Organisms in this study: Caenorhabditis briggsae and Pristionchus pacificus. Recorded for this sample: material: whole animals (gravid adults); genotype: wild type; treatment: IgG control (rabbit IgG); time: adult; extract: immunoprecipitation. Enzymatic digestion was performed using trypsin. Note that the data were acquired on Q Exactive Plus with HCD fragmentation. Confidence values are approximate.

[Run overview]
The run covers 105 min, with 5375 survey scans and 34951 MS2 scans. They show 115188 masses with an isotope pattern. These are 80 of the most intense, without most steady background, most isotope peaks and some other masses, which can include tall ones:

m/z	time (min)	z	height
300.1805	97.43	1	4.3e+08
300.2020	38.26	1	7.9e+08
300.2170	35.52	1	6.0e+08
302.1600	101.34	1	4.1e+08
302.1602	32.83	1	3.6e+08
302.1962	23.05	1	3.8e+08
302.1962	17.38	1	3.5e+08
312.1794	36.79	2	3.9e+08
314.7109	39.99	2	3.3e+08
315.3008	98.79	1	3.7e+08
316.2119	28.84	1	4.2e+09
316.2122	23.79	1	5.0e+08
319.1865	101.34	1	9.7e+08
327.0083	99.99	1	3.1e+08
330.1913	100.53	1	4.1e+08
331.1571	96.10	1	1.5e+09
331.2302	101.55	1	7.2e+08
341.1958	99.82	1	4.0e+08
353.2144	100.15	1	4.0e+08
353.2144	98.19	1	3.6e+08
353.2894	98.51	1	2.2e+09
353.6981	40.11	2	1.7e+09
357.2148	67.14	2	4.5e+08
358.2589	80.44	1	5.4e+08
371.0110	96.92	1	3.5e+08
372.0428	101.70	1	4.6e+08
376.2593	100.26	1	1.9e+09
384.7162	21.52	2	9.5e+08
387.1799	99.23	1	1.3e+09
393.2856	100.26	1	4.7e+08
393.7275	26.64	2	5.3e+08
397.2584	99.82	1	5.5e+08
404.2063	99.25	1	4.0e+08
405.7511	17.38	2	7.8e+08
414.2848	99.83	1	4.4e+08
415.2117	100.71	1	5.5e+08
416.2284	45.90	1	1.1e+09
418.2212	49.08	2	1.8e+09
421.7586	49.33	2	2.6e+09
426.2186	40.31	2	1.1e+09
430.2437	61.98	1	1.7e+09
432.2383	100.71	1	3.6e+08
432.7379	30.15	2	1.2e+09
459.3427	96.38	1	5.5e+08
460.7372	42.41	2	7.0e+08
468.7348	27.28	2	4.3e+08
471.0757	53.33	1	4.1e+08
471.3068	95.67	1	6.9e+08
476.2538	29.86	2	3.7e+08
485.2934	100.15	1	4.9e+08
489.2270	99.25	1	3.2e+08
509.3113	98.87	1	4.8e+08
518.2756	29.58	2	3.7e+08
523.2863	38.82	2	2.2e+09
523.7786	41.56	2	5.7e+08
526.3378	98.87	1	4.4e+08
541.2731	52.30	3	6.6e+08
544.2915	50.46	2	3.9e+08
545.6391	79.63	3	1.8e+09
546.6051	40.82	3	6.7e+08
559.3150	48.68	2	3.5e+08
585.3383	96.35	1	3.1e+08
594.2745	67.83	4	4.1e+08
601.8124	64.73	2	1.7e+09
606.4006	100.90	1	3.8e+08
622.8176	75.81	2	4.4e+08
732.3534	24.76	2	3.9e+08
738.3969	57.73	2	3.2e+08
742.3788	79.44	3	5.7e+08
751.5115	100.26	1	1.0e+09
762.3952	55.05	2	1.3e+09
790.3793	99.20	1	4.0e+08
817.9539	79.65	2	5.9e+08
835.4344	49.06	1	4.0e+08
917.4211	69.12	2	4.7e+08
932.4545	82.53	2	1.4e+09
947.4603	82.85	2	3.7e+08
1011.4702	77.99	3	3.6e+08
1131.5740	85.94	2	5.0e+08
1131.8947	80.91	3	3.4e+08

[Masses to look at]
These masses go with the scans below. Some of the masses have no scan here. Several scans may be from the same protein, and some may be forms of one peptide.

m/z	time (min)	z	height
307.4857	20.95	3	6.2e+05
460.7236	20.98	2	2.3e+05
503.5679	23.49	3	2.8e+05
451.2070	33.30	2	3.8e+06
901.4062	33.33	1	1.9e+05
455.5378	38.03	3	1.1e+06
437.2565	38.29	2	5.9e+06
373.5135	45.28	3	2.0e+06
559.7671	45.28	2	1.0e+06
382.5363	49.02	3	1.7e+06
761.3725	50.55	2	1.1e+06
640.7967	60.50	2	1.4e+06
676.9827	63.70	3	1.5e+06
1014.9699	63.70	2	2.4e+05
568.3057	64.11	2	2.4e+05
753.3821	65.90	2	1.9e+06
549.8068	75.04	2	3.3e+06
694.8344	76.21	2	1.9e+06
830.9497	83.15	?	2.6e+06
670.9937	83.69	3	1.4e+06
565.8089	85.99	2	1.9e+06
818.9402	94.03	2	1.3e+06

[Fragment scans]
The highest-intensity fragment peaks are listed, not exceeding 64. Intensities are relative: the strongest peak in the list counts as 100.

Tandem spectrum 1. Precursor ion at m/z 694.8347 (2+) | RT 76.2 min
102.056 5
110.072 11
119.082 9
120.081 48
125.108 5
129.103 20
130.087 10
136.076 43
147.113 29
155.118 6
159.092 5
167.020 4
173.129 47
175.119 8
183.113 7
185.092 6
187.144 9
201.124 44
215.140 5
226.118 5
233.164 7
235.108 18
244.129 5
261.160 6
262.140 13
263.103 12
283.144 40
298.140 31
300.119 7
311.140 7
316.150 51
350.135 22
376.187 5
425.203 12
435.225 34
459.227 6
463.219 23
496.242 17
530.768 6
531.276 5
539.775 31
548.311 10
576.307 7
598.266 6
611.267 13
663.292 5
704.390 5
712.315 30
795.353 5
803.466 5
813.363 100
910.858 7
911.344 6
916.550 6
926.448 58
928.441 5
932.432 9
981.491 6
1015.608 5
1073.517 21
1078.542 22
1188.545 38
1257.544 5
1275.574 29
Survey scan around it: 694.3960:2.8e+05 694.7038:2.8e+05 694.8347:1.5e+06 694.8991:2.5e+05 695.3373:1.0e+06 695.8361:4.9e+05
Annotated peaks:
147.11	y1
262.14	y2
425.20	y3
496.24	y4
611.27	y5
712.32	y6
813.36	y7
926.45	y8
1073.52	y9
1188.55	y10
1275.57	y11
201.12	b2
316.15	b3
463.22	b4
576.31	b5
129.10	y1-H2O
130.09	y1-NH3
244.13	y2-H2O
795.35	y7-H2O
183.11	b2-H2O
298.14	b3-H2O
173.13	a2
435.23	a4
548.31	a5
187.14	internal-LT-CO
215.14	internal-LT
233.16	internal-FL-CO
235.11	internal-AY
261.16	internal-FL
263.10	internal-DF
350.14	internal-SDF
376.19	internal-DFL
120.08	immonium F
136.08	immonium Y
Ranking:
  LSDFLTTDAYDK (confidence 99%)
From: Malate synthase (WBGene00094831, A0A8R1YA72, Pristionchus pacificus)

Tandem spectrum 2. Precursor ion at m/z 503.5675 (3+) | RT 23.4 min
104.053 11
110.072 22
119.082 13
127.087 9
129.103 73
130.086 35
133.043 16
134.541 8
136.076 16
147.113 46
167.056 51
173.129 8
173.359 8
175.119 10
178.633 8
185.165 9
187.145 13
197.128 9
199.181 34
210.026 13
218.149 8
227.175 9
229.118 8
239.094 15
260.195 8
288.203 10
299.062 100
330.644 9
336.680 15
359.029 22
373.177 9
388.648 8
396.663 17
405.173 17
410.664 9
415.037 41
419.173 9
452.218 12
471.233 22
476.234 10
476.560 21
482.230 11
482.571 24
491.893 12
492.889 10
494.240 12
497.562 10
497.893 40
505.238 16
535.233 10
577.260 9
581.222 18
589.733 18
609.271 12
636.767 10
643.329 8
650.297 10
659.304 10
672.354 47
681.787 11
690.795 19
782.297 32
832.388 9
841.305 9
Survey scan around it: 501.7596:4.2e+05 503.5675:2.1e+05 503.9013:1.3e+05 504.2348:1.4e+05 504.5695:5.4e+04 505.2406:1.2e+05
Annotated peaks:
147.11	y1
218.15	y2
672.35	y6
336.68	y6(2+)
832.39	y7
609.27	y10(2+)
690.80	y11(2+)
419.17	b6(2+)
589.73	b9(2+)
681.79	b11(2+)
129.10	y1-H2O
130.09	y1-NH3
659.30	b5-H2O
330.64	b5-NH3(2+)
410.66	b6-NH3(2+)
581.22	b9-NH3(2+)
482.23	parent-CH4SO(3+)
497.56	parent-H2O(3+)
497.89	parent-NH3(3+)
104.05	immonium M
110.07	immonium H
133.04	immonium C(cam)
136.08	immonium Y
Ranking:
  KYM(ox)HTC(cam)PDELAK (confidence 90%)
From: COX6C domain-containing protein (WBGene00096081, A0A454XWW3, Pristionchus pacificus)

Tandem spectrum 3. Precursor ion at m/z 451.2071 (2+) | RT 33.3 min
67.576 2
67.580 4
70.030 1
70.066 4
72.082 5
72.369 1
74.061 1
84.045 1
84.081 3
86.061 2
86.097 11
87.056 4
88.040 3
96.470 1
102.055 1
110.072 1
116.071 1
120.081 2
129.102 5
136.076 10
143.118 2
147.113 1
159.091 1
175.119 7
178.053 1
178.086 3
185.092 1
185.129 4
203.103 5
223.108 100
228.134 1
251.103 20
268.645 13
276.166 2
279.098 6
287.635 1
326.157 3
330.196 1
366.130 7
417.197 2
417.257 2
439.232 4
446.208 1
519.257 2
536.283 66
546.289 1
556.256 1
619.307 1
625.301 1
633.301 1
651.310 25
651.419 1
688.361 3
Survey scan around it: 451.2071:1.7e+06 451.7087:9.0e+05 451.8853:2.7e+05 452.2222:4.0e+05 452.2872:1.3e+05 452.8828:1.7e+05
Annotated peaks:
175.12	y1
276.17	y2
439.23	y3
536.28	y4
268.65	y4(2+)
651.31	y5
326.16	y5(2+)
251.10	b2
366.13	b3
519.26	y4-NH3
633.30	y5-H2O
223.11	a2
279.10	internal-YD
70.07	immonium P
74.06	immonium T
88.04	immonium D
136.08	immonium Y
Ranking:
  SYDPYTR (confidence 98%)
From: COX6C domain-containing protein (WBGene00096081, A0A454XWW3, Pristionchus pacificus)

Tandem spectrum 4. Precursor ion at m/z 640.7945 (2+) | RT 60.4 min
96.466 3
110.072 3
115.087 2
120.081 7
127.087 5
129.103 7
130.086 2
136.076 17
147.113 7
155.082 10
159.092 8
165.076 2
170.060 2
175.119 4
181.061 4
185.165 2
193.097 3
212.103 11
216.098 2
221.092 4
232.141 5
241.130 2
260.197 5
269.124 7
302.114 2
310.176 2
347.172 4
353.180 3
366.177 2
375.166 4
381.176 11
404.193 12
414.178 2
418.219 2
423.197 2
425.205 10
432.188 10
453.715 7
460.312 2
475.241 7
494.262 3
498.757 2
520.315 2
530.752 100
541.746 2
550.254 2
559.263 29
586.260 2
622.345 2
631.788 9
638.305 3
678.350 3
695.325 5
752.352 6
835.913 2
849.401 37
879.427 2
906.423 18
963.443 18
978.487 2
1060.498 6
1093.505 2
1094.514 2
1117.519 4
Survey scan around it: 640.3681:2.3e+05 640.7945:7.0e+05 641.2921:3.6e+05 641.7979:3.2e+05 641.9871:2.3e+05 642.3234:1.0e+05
Annotated peaks:
175.12	y1
232.14	y2
418.22	y3
475.24	y4
638.31	y5
695.33	y6
752.35	y7
849.40	y8
425.21	y8(2+)
906.42	y9
453.72	y9(2+)
963.44	y10
1060.50	y11
530.75	y11(2+)
1117.52	y12
559.26	y12(2+)
221.09	b2
375.17	b4
432.19	b5
586.26	b7
414.18	b5-H2O
193.10	a2
347.17	a4
404.19	a5
631.79	parent-H2O(2+)
127.09	internal-GP-CO
155.08	internal-GP
212.10	internal-GPG
269.12	internal-GPGG
366.18	internal-PGGPG
423.20	internal-PGGPGG
136.08	immonium Y
159.09	immonium W
Ranking:
  YGPGGPGGYGWGR (confidence 99%)
From: Uncharacterized protein (WBGene00114088, A0A2A6CFH9, Pristionchus pacificus)

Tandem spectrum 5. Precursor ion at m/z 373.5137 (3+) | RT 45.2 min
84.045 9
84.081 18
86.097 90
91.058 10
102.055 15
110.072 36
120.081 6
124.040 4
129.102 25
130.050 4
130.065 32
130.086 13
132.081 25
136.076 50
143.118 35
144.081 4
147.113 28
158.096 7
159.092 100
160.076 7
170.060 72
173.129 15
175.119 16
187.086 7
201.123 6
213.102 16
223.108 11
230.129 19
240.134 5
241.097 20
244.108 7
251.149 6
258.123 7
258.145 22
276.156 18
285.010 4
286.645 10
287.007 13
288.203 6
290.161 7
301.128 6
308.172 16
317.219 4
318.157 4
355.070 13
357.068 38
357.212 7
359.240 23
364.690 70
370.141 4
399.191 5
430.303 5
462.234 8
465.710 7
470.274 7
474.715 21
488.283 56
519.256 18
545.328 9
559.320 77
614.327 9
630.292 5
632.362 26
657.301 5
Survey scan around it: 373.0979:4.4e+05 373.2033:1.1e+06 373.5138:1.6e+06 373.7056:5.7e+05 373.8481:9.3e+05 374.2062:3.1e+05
Annotated peaks:
147.11	y1
276.16	y2
462.23	y3
519.26	y4
474.72	y7(2+)
308.17	b3
657.30	b6
129.10	y1-H2O
130.09	y1-NH3
258.15	y2-H2O
223.11	y3-NH3(2+)
630.29	y5-H2O
465.71	y7-H2O(2+)
290.16	b3-H2O
143.12	a2
84.05	immonium E-H2O
84.08	immonium K-NH3
86.10	immonium L/I
102.06	immonium E
110.07	immonium H
136.08	immonium Y
159.09	immonium W
Ranking:
  GIHYEGWEK (confidence 99%)
From: Uncharacterized protein (WBGene00114088, A0A2A6CFH9, Pristionchus pacificus)

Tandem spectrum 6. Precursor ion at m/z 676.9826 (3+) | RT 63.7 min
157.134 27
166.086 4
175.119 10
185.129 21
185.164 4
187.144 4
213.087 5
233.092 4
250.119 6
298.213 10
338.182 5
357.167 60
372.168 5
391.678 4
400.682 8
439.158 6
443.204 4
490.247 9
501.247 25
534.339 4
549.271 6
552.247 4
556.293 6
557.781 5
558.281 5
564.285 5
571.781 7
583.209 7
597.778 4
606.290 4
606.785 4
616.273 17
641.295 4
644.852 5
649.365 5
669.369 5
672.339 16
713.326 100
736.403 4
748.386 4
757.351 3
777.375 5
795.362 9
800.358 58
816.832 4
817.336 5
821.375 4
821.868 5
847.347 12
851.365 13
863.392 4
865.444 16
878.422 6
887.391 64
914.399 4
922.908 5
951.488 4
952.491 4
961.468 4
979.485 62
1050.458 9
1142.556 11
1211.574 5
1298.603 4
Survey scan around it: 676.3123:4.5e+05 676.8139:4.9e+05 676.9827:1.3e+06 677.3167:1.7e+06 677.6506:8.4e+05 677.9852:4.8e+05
Annotated peaks:
175.12	y1
338.18	y2
501.25	y3
616.27	y4
713.33	y5
357.17	y5(2+)
800.36	y6
400.68	y6(2+)
887.39	y7
1050.46	y8
816.83	y13(2+)
922.91	y15(2+)
185.13	b2
298.21	b3
534.34	b5
649.37	b6
736.40	b7
865.44	b8
979.49	b9
490.25	b9(2+)
1142.56	b10
571.78	b10(2+)
391.68	y6-H2O(2+)
914.40	y15-NH3(2+)
961.47	b9-H2O
1211.57	b11-H2O
606.29	b11-H2O(2+)
606.79	b11-NH3(2+)
1298.60	b12-H2O
157.13	a2
951.49	a9
213.09	internal-PD
817.34	y13(2+) isotope
Ranking:
  ALLVHDSENYSSPDYYR (confidence 99%)
From: Uncharacterized protein (WBGene00114088, A0A2A6CFH9, Pristionchus pacificus)

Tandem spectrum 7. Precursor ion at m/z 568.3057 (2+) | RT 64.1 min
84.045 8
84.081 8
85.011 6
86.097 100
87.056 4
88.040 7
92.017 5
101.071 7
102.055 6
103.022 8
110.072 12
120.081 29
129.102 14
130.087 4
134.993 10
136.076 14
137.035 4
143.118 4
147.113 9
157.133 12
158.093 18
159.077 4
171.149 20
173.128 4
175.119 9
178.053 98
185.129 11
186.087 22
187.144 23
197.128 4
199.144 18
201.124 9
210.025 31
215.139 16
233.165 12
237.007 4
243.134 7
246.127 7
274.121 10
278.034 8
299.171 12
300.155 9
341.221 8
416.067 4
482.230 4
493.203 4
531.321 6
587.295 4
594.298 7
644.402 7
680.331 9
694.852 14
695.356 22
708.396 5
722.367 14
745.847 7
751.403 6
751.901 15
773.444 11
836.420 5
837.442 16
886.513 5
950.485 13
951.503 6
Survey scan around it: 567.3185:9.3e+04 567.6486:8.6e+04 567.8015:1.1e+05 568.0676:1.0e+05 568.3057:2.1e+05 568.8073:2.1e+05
Annotated peaks:
147.11	y1
482.23	y4
708.40	y6
837.44	y7
186.09	b2
299.17	b3
129.10	y1-H2O
130.09	y1-NH3
644.40	y6-CH4SO
773.44	y7-CH4SO
87.06	a1
158.09	a2
84.05	immonium E-H2O
84.08	immonium K-NH3
86.10	immonium L/I
102.06	immonium E
Ranking:
  NAIEILSTM(ox)K (confidence 75%)
From: Pentatricopeptide repeat-containing protein (WBGene00304467, A0A8R1V5V2, Pristionchus pacificus), if the peptide is right

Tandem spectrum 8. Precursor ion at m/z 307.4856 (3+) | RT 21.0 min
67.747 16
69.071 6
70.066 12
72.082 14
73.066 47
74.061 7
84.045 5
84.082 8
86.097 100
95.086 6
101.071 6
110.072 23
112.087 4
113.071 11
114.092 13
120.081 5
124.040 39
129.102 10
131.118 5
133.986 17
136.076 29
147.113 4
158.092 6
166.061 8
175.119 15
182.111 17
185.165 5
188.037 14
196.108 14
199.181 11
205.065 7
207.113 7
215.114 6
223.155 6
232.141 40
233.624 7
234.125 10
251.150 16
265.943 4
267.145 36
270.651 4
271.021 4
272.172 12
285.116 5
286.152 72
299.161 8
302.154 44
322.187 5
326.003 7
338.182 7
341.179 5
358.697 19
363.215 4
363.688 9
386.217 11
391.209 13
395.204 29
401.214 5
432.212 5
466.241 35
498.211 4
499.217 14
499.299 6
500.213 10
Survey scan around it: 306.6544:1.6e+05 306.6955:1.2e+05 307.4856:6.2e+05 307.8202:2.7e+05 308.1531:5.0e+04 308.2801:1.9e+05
Annotated peaks:
175.12	y1
232.14	y2
395.20	y3
466.24	y4
233.62	y4(2+)
302.15	y5(2+)
358.70	y6(2+)
432.21	y7(2+)
205.07	b2
158.09	y1-NH3
215.11	y2-NH3
391.21	b4-CH4SO
286.15	parent-CH4SO(3+)
322.19	internal-LHA
86.10	immonium L/I
110.07	immonium H
112.09	immonium R-NH3
136.08	immonium Y
Ranking:
  GM(ox)LHAYGR (confidence 99%)
From: COX6C domain-containing protein (WBGene00096081, A0A454XWW3, Pristionchus pacificus)

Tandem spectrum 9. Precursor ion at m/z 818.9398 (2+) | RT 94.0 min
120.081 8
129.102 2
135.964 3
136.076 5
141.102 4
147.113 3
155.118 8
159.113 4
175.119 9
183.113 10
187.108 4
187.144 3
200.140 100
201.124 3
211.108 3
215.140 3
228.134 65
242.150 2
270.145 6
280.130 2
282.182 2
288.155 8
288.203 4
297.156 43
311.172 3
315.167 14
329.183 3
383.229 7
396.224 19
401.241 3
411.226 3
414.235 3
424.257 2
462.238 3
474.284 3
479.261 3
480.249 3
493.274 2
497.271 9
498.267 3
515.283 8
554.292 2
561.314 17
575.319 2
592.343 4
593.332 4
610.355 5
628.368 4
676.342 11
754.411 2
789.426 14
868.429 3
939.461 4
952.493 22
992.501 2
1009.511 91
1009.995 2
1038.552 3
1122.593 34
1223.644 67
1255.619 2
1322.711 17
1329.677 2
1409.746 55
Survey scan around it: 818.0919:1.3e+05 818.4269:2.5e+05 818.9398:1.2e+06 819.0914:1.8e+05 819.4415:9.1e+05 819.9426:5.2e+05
Annotated peaks:
175.12	y1
288.20	y2
474.28	y3
561.31	y4
676.34	y5
789.43	y6
952.49	y7
1009.51	y8
1122.59	y9
1223.64	y10
1322.71	y11
1409.75	y12
228.13	b2
315.17	b3
414.24	b4
515.28	b5
628.37	b6
211.11	b2-NH3
297.16	b3-H2O
396.22	b4-H2O
497.27	b5-H2O
610.36	b6-H2O
200.14	a2
159.11	internal-SV-CO
183.11	internal-IS-H2O
187.11	internal-SV
187.14	internal-TL-CO
201.12	internal-IS
215.14	internal-TL
270.15	internal-SVT-H2O
288.16	internal-SVT
401.24	internal-ISVT
136.08	immonium Y
Ranking:
  NISVTLGYLDSWLR (confidence 99%)
From: Malate synthase (WBGene00094831, A0A8R1YA72, Pristionchus pacificus)

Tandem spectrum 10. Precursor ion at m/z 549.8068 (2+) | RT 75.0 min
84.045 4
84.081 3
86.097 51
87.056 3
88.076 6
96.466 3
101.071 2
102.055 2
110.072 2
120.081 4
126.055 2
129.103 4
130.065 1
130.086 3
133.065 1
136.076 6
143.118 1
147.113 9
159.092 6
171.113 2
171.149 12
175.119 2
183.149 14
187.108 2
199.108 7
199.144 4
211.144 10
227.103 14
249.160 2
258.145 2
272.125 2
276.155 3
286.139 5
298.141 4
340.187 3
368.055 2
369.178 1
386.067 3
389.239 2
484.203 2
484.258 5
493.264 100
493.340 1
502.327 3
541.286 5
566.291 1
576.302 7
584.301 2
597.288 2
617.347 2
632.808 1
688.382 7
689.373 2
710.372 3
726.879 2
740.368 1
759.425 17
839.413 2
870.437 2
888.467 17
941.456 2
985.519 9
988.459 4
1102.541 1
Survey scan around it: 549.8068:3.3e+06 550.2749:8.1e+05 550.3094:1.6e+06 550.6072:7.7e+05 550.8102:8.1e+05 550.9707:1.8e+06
Annotated peaks:
147.11	y1
276.16	y2
389.24	y3
502.33	y4
617.35	y5
688.38	y6
759.43	y7
888.47	y8
985.52	y9
493.26	y9(2+)
211.14	b2
340.19	b3
597.29	b6
710.37	b7
129.10	y1-H2O
130.09	y1-NH3
258.15	y2-H2O
484.26	y9-H2O(2+)
183.15	a2
199.11	internal-PE-CO
227.10	internal-PE
272.13	internal-EAA
298.14	internal-PEA
369.18	internal-PEAA
484.20	internal-PEAAD
84.05	immonium E-H2O
84.08	immonium K-NH3
86.10	immonium L/I
102.06	immonium E
Ranking:
  LPEAADLLEK (confidence 99%)
From: Malate synthase (WBGene00094831, A0A8R1YA72, Pristionchus pacificus)

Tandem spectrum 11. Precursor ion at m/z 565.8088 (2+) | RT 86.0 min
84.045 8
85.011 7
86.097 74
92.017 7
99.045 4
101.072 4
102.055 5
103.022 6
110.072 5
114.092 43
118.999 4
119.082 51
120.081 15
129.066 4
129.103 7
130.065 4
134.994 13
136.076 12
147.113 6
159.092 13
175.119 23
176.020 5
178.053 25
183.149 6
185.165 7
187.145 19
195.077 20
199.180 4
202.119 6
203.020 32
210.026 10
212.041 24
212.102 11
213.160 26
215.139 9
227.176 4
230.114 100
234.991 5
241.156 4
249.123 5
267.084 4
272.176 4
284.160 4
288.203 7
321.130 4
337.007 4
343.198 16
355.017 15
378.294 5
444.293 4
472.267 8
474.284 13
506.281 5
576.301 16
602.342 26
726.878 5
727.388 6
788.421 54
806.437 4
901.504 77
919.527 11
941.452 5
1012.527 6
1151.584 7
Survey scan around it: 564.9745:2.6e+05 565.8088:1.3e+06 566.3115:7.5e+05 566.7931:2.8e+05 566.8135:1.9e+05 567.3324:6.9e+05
Annotated peaks:
175.12	y1
288.20	y2
474.28	y3
602.34	y4
788.42	y5
901.50	y6
230.11	b2
343.20	b3
212.10	b2-H2O
202.12	a2
84.05	immonium Q-NH3
86.10	immonium L/I
101.07	immonium Q
159.09	immonium W
Ranking:
  TQLWQWLR (confidence 99%)
From: Malate synthase (WBGene00094831, A0A8R1YA72, Pristionchus pacificus)

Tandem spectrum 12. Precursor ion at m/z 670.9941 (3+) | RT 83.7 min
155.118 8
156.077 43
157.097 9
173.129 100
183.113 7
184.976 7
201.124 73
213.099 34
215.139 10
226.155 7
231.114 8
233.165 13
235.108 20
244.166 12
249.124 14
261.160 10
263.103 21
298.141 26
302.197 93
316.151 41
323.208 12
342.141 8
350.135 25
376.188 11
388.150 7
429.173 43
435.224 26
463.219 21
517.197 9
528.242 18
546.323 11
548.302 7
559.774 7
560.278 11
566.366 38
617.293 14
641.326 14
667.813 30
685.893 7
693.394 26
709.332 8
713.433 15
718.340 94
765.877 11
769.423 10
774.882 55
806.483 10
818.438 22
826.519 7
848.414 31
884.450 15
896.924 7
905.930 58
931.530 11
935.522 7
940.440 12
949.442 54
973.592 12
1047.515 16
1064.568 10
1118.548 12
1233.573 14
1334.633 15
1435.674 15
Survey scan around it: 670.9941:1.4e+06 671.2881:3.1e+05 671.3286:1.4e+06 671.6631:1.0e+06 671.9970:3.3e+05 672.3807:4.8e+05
Compared with scan 1, this peptide measures about 622.31 Da heavier. Shared peaks include scan 1's b2, b3 and b4. Shifted by that mass: scan 1's y1 to 769.42 (y7 here), y2 to 884.45 (y8 here), y3 to 1047.52 (y9 here), y4 to 1118.55 (y10 here), y5 to 1233.57 (y11 here).
Annotated peaks:
156.08	y1
213.10	y2
342.14	y3
429.17	y4
528.24	y5
641.33	y6
769.42	y7
884.45	y8
1047.52	y9
1118.55	y10
559.77	y10(2+)
1233.57	y11
617.29	y11(2+)
1334.63	y12
667.81	y12(2+)
1435.67	y13
718.34	y13(2+)
774.88	y14(2+)
848.41	y15(2+)
905.93	y16(2+)
949.44	y17(2+)
201.12	b2
316.15	b3
463.22	b4
709.33	y13-H2O(2+)
765.88	y14-H2O(2+)
896.92	y16-H2O(2+)
940.44	y17-H2O(2+)
183.11	b2-H2O
298.14	b3-H2O
173.13	a2
435.22	a4
215.14	internal-LT
233.17	internal-FL-CO
235.11	internal-AY
261.16	internal-FL
263.10	internal-DF
350.14	internal-SDF
376.19	internal-DFL
Ranking:
  LSDFLTTDAYDKLVSEGH (confidence 99%)
From: Malate synthase (WBGene00094831, A0A8R1YA72, Pristionchus pacificus)

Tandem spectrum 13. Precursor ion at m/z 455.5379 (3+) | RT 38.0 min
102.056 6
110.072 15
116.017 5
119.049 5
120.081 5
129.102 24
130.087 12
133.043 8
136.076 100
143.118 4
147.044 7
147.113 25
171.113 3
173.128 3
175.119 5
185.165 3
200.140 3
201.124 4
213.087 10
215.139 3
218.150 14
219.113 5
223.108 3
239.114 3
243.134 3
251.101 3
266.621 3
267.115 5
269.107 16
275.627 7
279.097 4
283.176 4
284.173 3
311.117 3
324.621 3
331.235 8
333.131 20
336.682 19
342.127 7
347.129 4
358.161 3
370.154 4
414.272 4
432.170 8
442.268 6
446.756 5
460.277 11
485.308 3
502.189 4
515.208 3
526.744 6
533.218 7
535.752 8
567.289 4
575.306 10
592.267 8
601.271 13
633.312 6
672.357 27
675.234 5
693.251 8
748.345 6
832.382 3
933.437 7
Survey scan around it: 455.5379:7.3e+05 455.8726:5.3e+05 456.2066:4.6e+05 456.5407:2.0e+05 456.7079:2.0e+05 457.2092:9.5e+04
Against scan 2, the neutral mass is about 144.09 Da lighter. The peaks in common include that scan's y1, y2, y6, y6(2+) and y7. Moved by the same mass, divided by the ion's charge: scan 2's b6(2+) to 347.13 (b5(2+) here).
Annotated peaks:
147.11	y1
218.15	y2
331.24	y3
460.28	y4
575.31	y5
672.36	y6
336.68	y6(2+)
832.38	y7
933.44	y8
535.75	y9(2+)
601.27	y10(2+)
432.17	b3
533.22	b4
267.12	b4(2+)
693.25	b5
347.13	b5(2+)
129.10	y1-H2O
130.09	y1-NH3
200.14	y2-H2O
201.12	y2-NH3
442.27	y4-H2O
526.74	y9-H2O(2+)
592.27	y10-H2O(2+)
515.21	b4-H2O
675.23	b5-H2O
213.09	internal-PD
215.14	internal-EL-CO
239.11	internal-HT
243.13	internal-EL
269.11	internal-MH
358.16	internal-DEL
370.15	internal-MHT
102.06	immonium E
110.07	immonium H
133.04	immonium C(cam)
136.08	immonium Y
Ranking:
  YMHTC(cam)PDELAK (confidence 99%)
From: COX6C domain-containing protein (WBGene00096081, A0A454XWW3, Pristionchus pacificus)

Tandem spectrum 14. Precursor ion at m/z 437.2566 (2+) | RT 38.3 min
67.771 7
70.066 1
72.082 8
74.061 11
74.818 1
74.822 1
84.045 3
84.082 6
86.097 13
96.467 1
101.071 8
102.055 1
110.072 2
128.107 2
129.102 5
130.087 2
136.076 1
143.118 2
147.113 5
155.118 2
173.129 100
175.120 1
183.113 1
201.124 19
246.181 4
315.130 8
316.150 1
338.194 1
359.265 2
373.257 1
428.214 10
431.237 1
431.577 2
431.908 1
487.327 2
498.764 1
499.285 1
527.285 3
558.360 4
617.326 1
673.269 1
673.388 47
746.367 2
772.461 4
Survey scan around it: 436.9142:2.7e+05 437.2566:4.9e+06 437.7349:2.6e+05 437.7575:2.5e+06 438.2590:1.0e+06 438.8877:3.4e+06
Annotated peaks:
147.11	y1
246.18	y2
359.27	y3
487.33	y4
558.36	y5
673.39	y6
772.46	y7
201.12	b2
316.15	b3
129.10	y1-H2O
130.09	y1-NH3
183.11	b2-H2O
74.06	a1
173.13	a2
315.13	internal-DAQ
428.21	internal-DAQL
72.08	immonium V
84.05	immonium Q-NH3
84.08	immonium K-NH3
86.10	immonium L/I
101.07	immonium Q
Ranking:
  TVDAQLVK (confidence 99%)
From: Malate synthase (WBGene00094831, A0A8R1YA72, Pristionchus pacificus)

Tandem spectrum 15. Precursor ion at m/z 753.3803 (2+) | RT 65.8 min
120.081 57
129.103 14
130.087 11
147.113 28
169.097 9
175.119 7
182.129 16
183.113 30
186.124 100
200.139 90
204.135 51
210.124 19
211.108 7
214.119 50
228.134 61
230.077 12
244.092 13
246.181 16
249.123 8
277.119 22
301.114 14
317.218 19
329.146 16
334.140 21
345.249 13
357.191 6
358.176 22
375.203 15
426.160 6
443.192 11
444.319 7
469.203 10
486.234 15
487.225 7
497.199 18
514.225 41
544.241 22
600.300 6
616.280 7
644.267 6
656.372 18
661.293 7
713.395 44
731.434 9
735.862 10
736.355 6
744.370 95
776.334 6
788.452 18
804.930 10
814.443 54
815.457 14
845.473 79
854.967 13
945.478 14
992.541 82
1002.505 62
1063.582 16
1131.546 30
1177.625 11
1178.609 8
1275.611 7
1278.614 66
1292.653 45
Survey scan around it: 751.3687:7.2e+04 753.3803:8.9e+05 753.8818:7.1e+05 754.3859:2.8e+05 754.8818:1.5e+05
Annotated peaks:
147.11	y1
204.14	y2
317.22	y3
656.37	y6
713.40	y7
814.44	y8
945.48	y9
1002.51	y10
1131.55	y11
1278.61	y12
228.13	b2
375.20	b3
129.10	y1-H2O
130.09	y1-NH3
186.12	y2-H2O
210.12	b2-H2O
211.11	b2-NH3
357.19	b3-H2O
358.18	b3-NH3
486.23	b4-H2O
544.24	b5-NH3
776.33	b7-NH3
200.14	a2
744.37	parent-H2O(2+)
249.12	internal-FE-CO
277.12	internal-FE
334.14	internal-FEG
120.08	immonium F
Ranking:
  QVFEGMTGPNQIGK (confidence 90%)
From: Malate synthase (WBGene00094831, A0A8R1YA72, Pristionchus pacificus)

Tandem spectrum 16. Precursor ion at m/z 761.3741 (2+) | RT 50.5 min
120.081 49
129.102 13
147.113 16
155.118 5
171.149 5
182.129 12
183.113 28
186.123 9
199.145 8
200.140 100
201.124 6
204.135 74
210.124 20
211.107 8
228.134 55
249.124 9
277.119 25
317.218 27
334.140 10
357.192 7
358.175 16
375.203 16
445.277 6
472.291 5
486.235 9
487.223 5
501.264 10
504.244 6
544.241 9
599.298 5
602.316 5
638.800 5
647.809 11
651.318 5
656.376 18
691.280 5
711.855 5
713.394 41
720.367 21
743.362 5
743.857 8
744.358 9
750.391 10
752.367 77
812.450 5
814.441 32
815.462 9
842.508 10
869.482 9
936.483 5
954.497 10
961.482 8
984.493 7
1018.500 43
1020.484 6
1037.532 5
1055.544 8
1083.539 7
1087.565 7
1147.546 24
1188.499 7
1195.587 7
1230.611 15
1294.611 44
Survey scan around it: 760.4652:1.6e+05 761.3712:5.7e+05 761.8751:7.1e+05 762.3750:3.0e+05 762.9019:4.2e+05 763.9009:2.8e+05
Compared with scan 15, this peptide measures about 15.99 Da heavier. Shared peaks include that scan's b2, b3, y1, y2, y3, y6, y7 and y8. Shifted by that mass: scan 15's y9 to 961.48, y10 to 1018.50, y11 to 1147.55, y12 to 1294.61.
Annotated peaks:
147.11	y1
204.14	y2
317.22	y3
445.28	y4
656.38	y6
713.39	y7
814.44	y8
961.48	y9
1018.50	y10
1147.55	y11
1294.61	y12
647.81	y12(2+)
228.13	b2
375.20	b3
504.24	b4
129.10	y1-H2O
186.12	y2-H2O
954.50	y10-CH4SO
1083.54	y11-CH4SO
1230.61	y12-CH4SO
638.80	y12-H2O(2+)
210.12	b2-H2O
211.11	b2-NH3
357.19	b3-H2O
358.18	b3-NH3
486.24	b4-H2O
487.22	b4-NH3
544.24	b5-NH3
691.28	b6-NH3
1188.50	b11-NH3
200.14	a2
752.37	parent-H2O(2+)
249.12	internal-FE-CO
277.12	internal-FE
334.14	internal-FEG
120.08	immonium F
Ranking:
  QVFEGM(ox)TGPNQIGK (confidence 99%)
From: Malate synthase (WBGene00094831, A0A8R1YA72, Pristionchus pacificus)

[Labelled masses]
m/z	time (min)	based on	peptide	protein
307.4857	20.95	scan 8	GM(ox)LHAYGR	COX6C domain-containing protein (A0A454XWW3)
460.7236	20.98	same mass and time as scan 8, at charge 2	GM(ox)LHAYGR	COX6C domain-containing protein (A0A454XWW3)
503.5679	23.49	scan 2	KYM(ox)HTC(cam)PDELAK	COX6C domain-containing protein (A0A454XWW3)
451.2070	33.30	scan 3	SYDPYTR	COX6C domain-containing protein (A0A454XWW3)
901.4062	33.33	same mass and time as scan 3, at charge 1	SYDPYTR	COX6C domain-containing protein (A0A454XWW3)
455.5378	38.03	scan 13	YMHTC(cam)PDELAK	COX6C domain-containing protein (A0A454XWW3)
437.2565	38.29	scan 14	TVDAQLVK	Malate synthase (A0A8R1YA72)
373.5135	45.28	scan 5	GIHYEGWEK	Uncharacterized protein (A0A2A6CFH9)
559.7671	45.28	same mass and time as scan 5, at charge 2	GIHYEGWEK	Uncharacterized protein (A0A2A6CFH9)
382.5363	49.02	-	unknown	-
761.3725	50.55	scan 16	QVFEGM(ox)TGPNQIGK	Malate synthase (A0A8R1YA72)
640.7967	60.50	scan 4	YGPGGPGGYGWGR	Uncharacterized protein (A0A2A6CFH9)
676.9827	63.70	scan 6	ALLVHDSENYSSPDYYR	Uncharacterized protein (A0A2A6CFH9)
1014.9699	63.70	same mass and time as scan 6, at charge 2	ALLVHDSENYSSPDYYR	Uncharacterized protein (A0A2A6CFH9)
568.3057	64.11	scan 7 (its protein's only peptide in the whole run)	NAIEILSTM(ox)K (uncertain)	Pentatricopeptide repeat-containing protein (A0A8R1V5V2), if the peptide is right (rests on one peptide)
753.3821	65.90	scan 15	QVFEGMTGPNQIGK	Malate synthase (A0A8R1YA72)
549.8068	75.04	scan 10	LPEAADLLEK	Malate synthase (A0A8R1YA72)
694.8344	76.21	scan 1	LSDFLTTDAYDK	Malate synthase (A0A8R1YA72)
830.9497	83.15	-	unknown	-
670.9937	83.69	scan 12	LSDFLTTDAYDKLVSEGH	Malate synthase (A0A8R1YA72)
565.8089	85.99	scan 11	TQLWQWLR	Malate synthase (A0A8R1YA72)
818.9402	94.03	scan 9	NISVTLGYLDSWLR	Malate synthase (A0A8R1YA72)

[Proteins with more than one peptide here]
- Scans 1, 9, 10, 11, 12, 14, 15 and 16: 7 peptides of Malate synthase (WBGene00094831, A0A8R1YA72, Pristionchus pacificus). These scans cover residues 816-829, 856-869, 891-898, 908-915, 936-945 and 952-969 of its 969 residues.
- Scans 2, 3, 8 and 13: 4 peptides of COX6C domain-containing protein (WBGene00096081, A0A454XWW3, Pristionchus pacificus). These scans cover residues 8-15, 50-56 and 66-77 of its 89 residues.
- Scans 4, 5 and 6: 3 peptides of Uncharacterized protein (WBGene00114088, A0A2A6CFH9, Pristionchus pacificus). These scans cover residues 11-19, 131-147 and 188-200 of its 358 residues.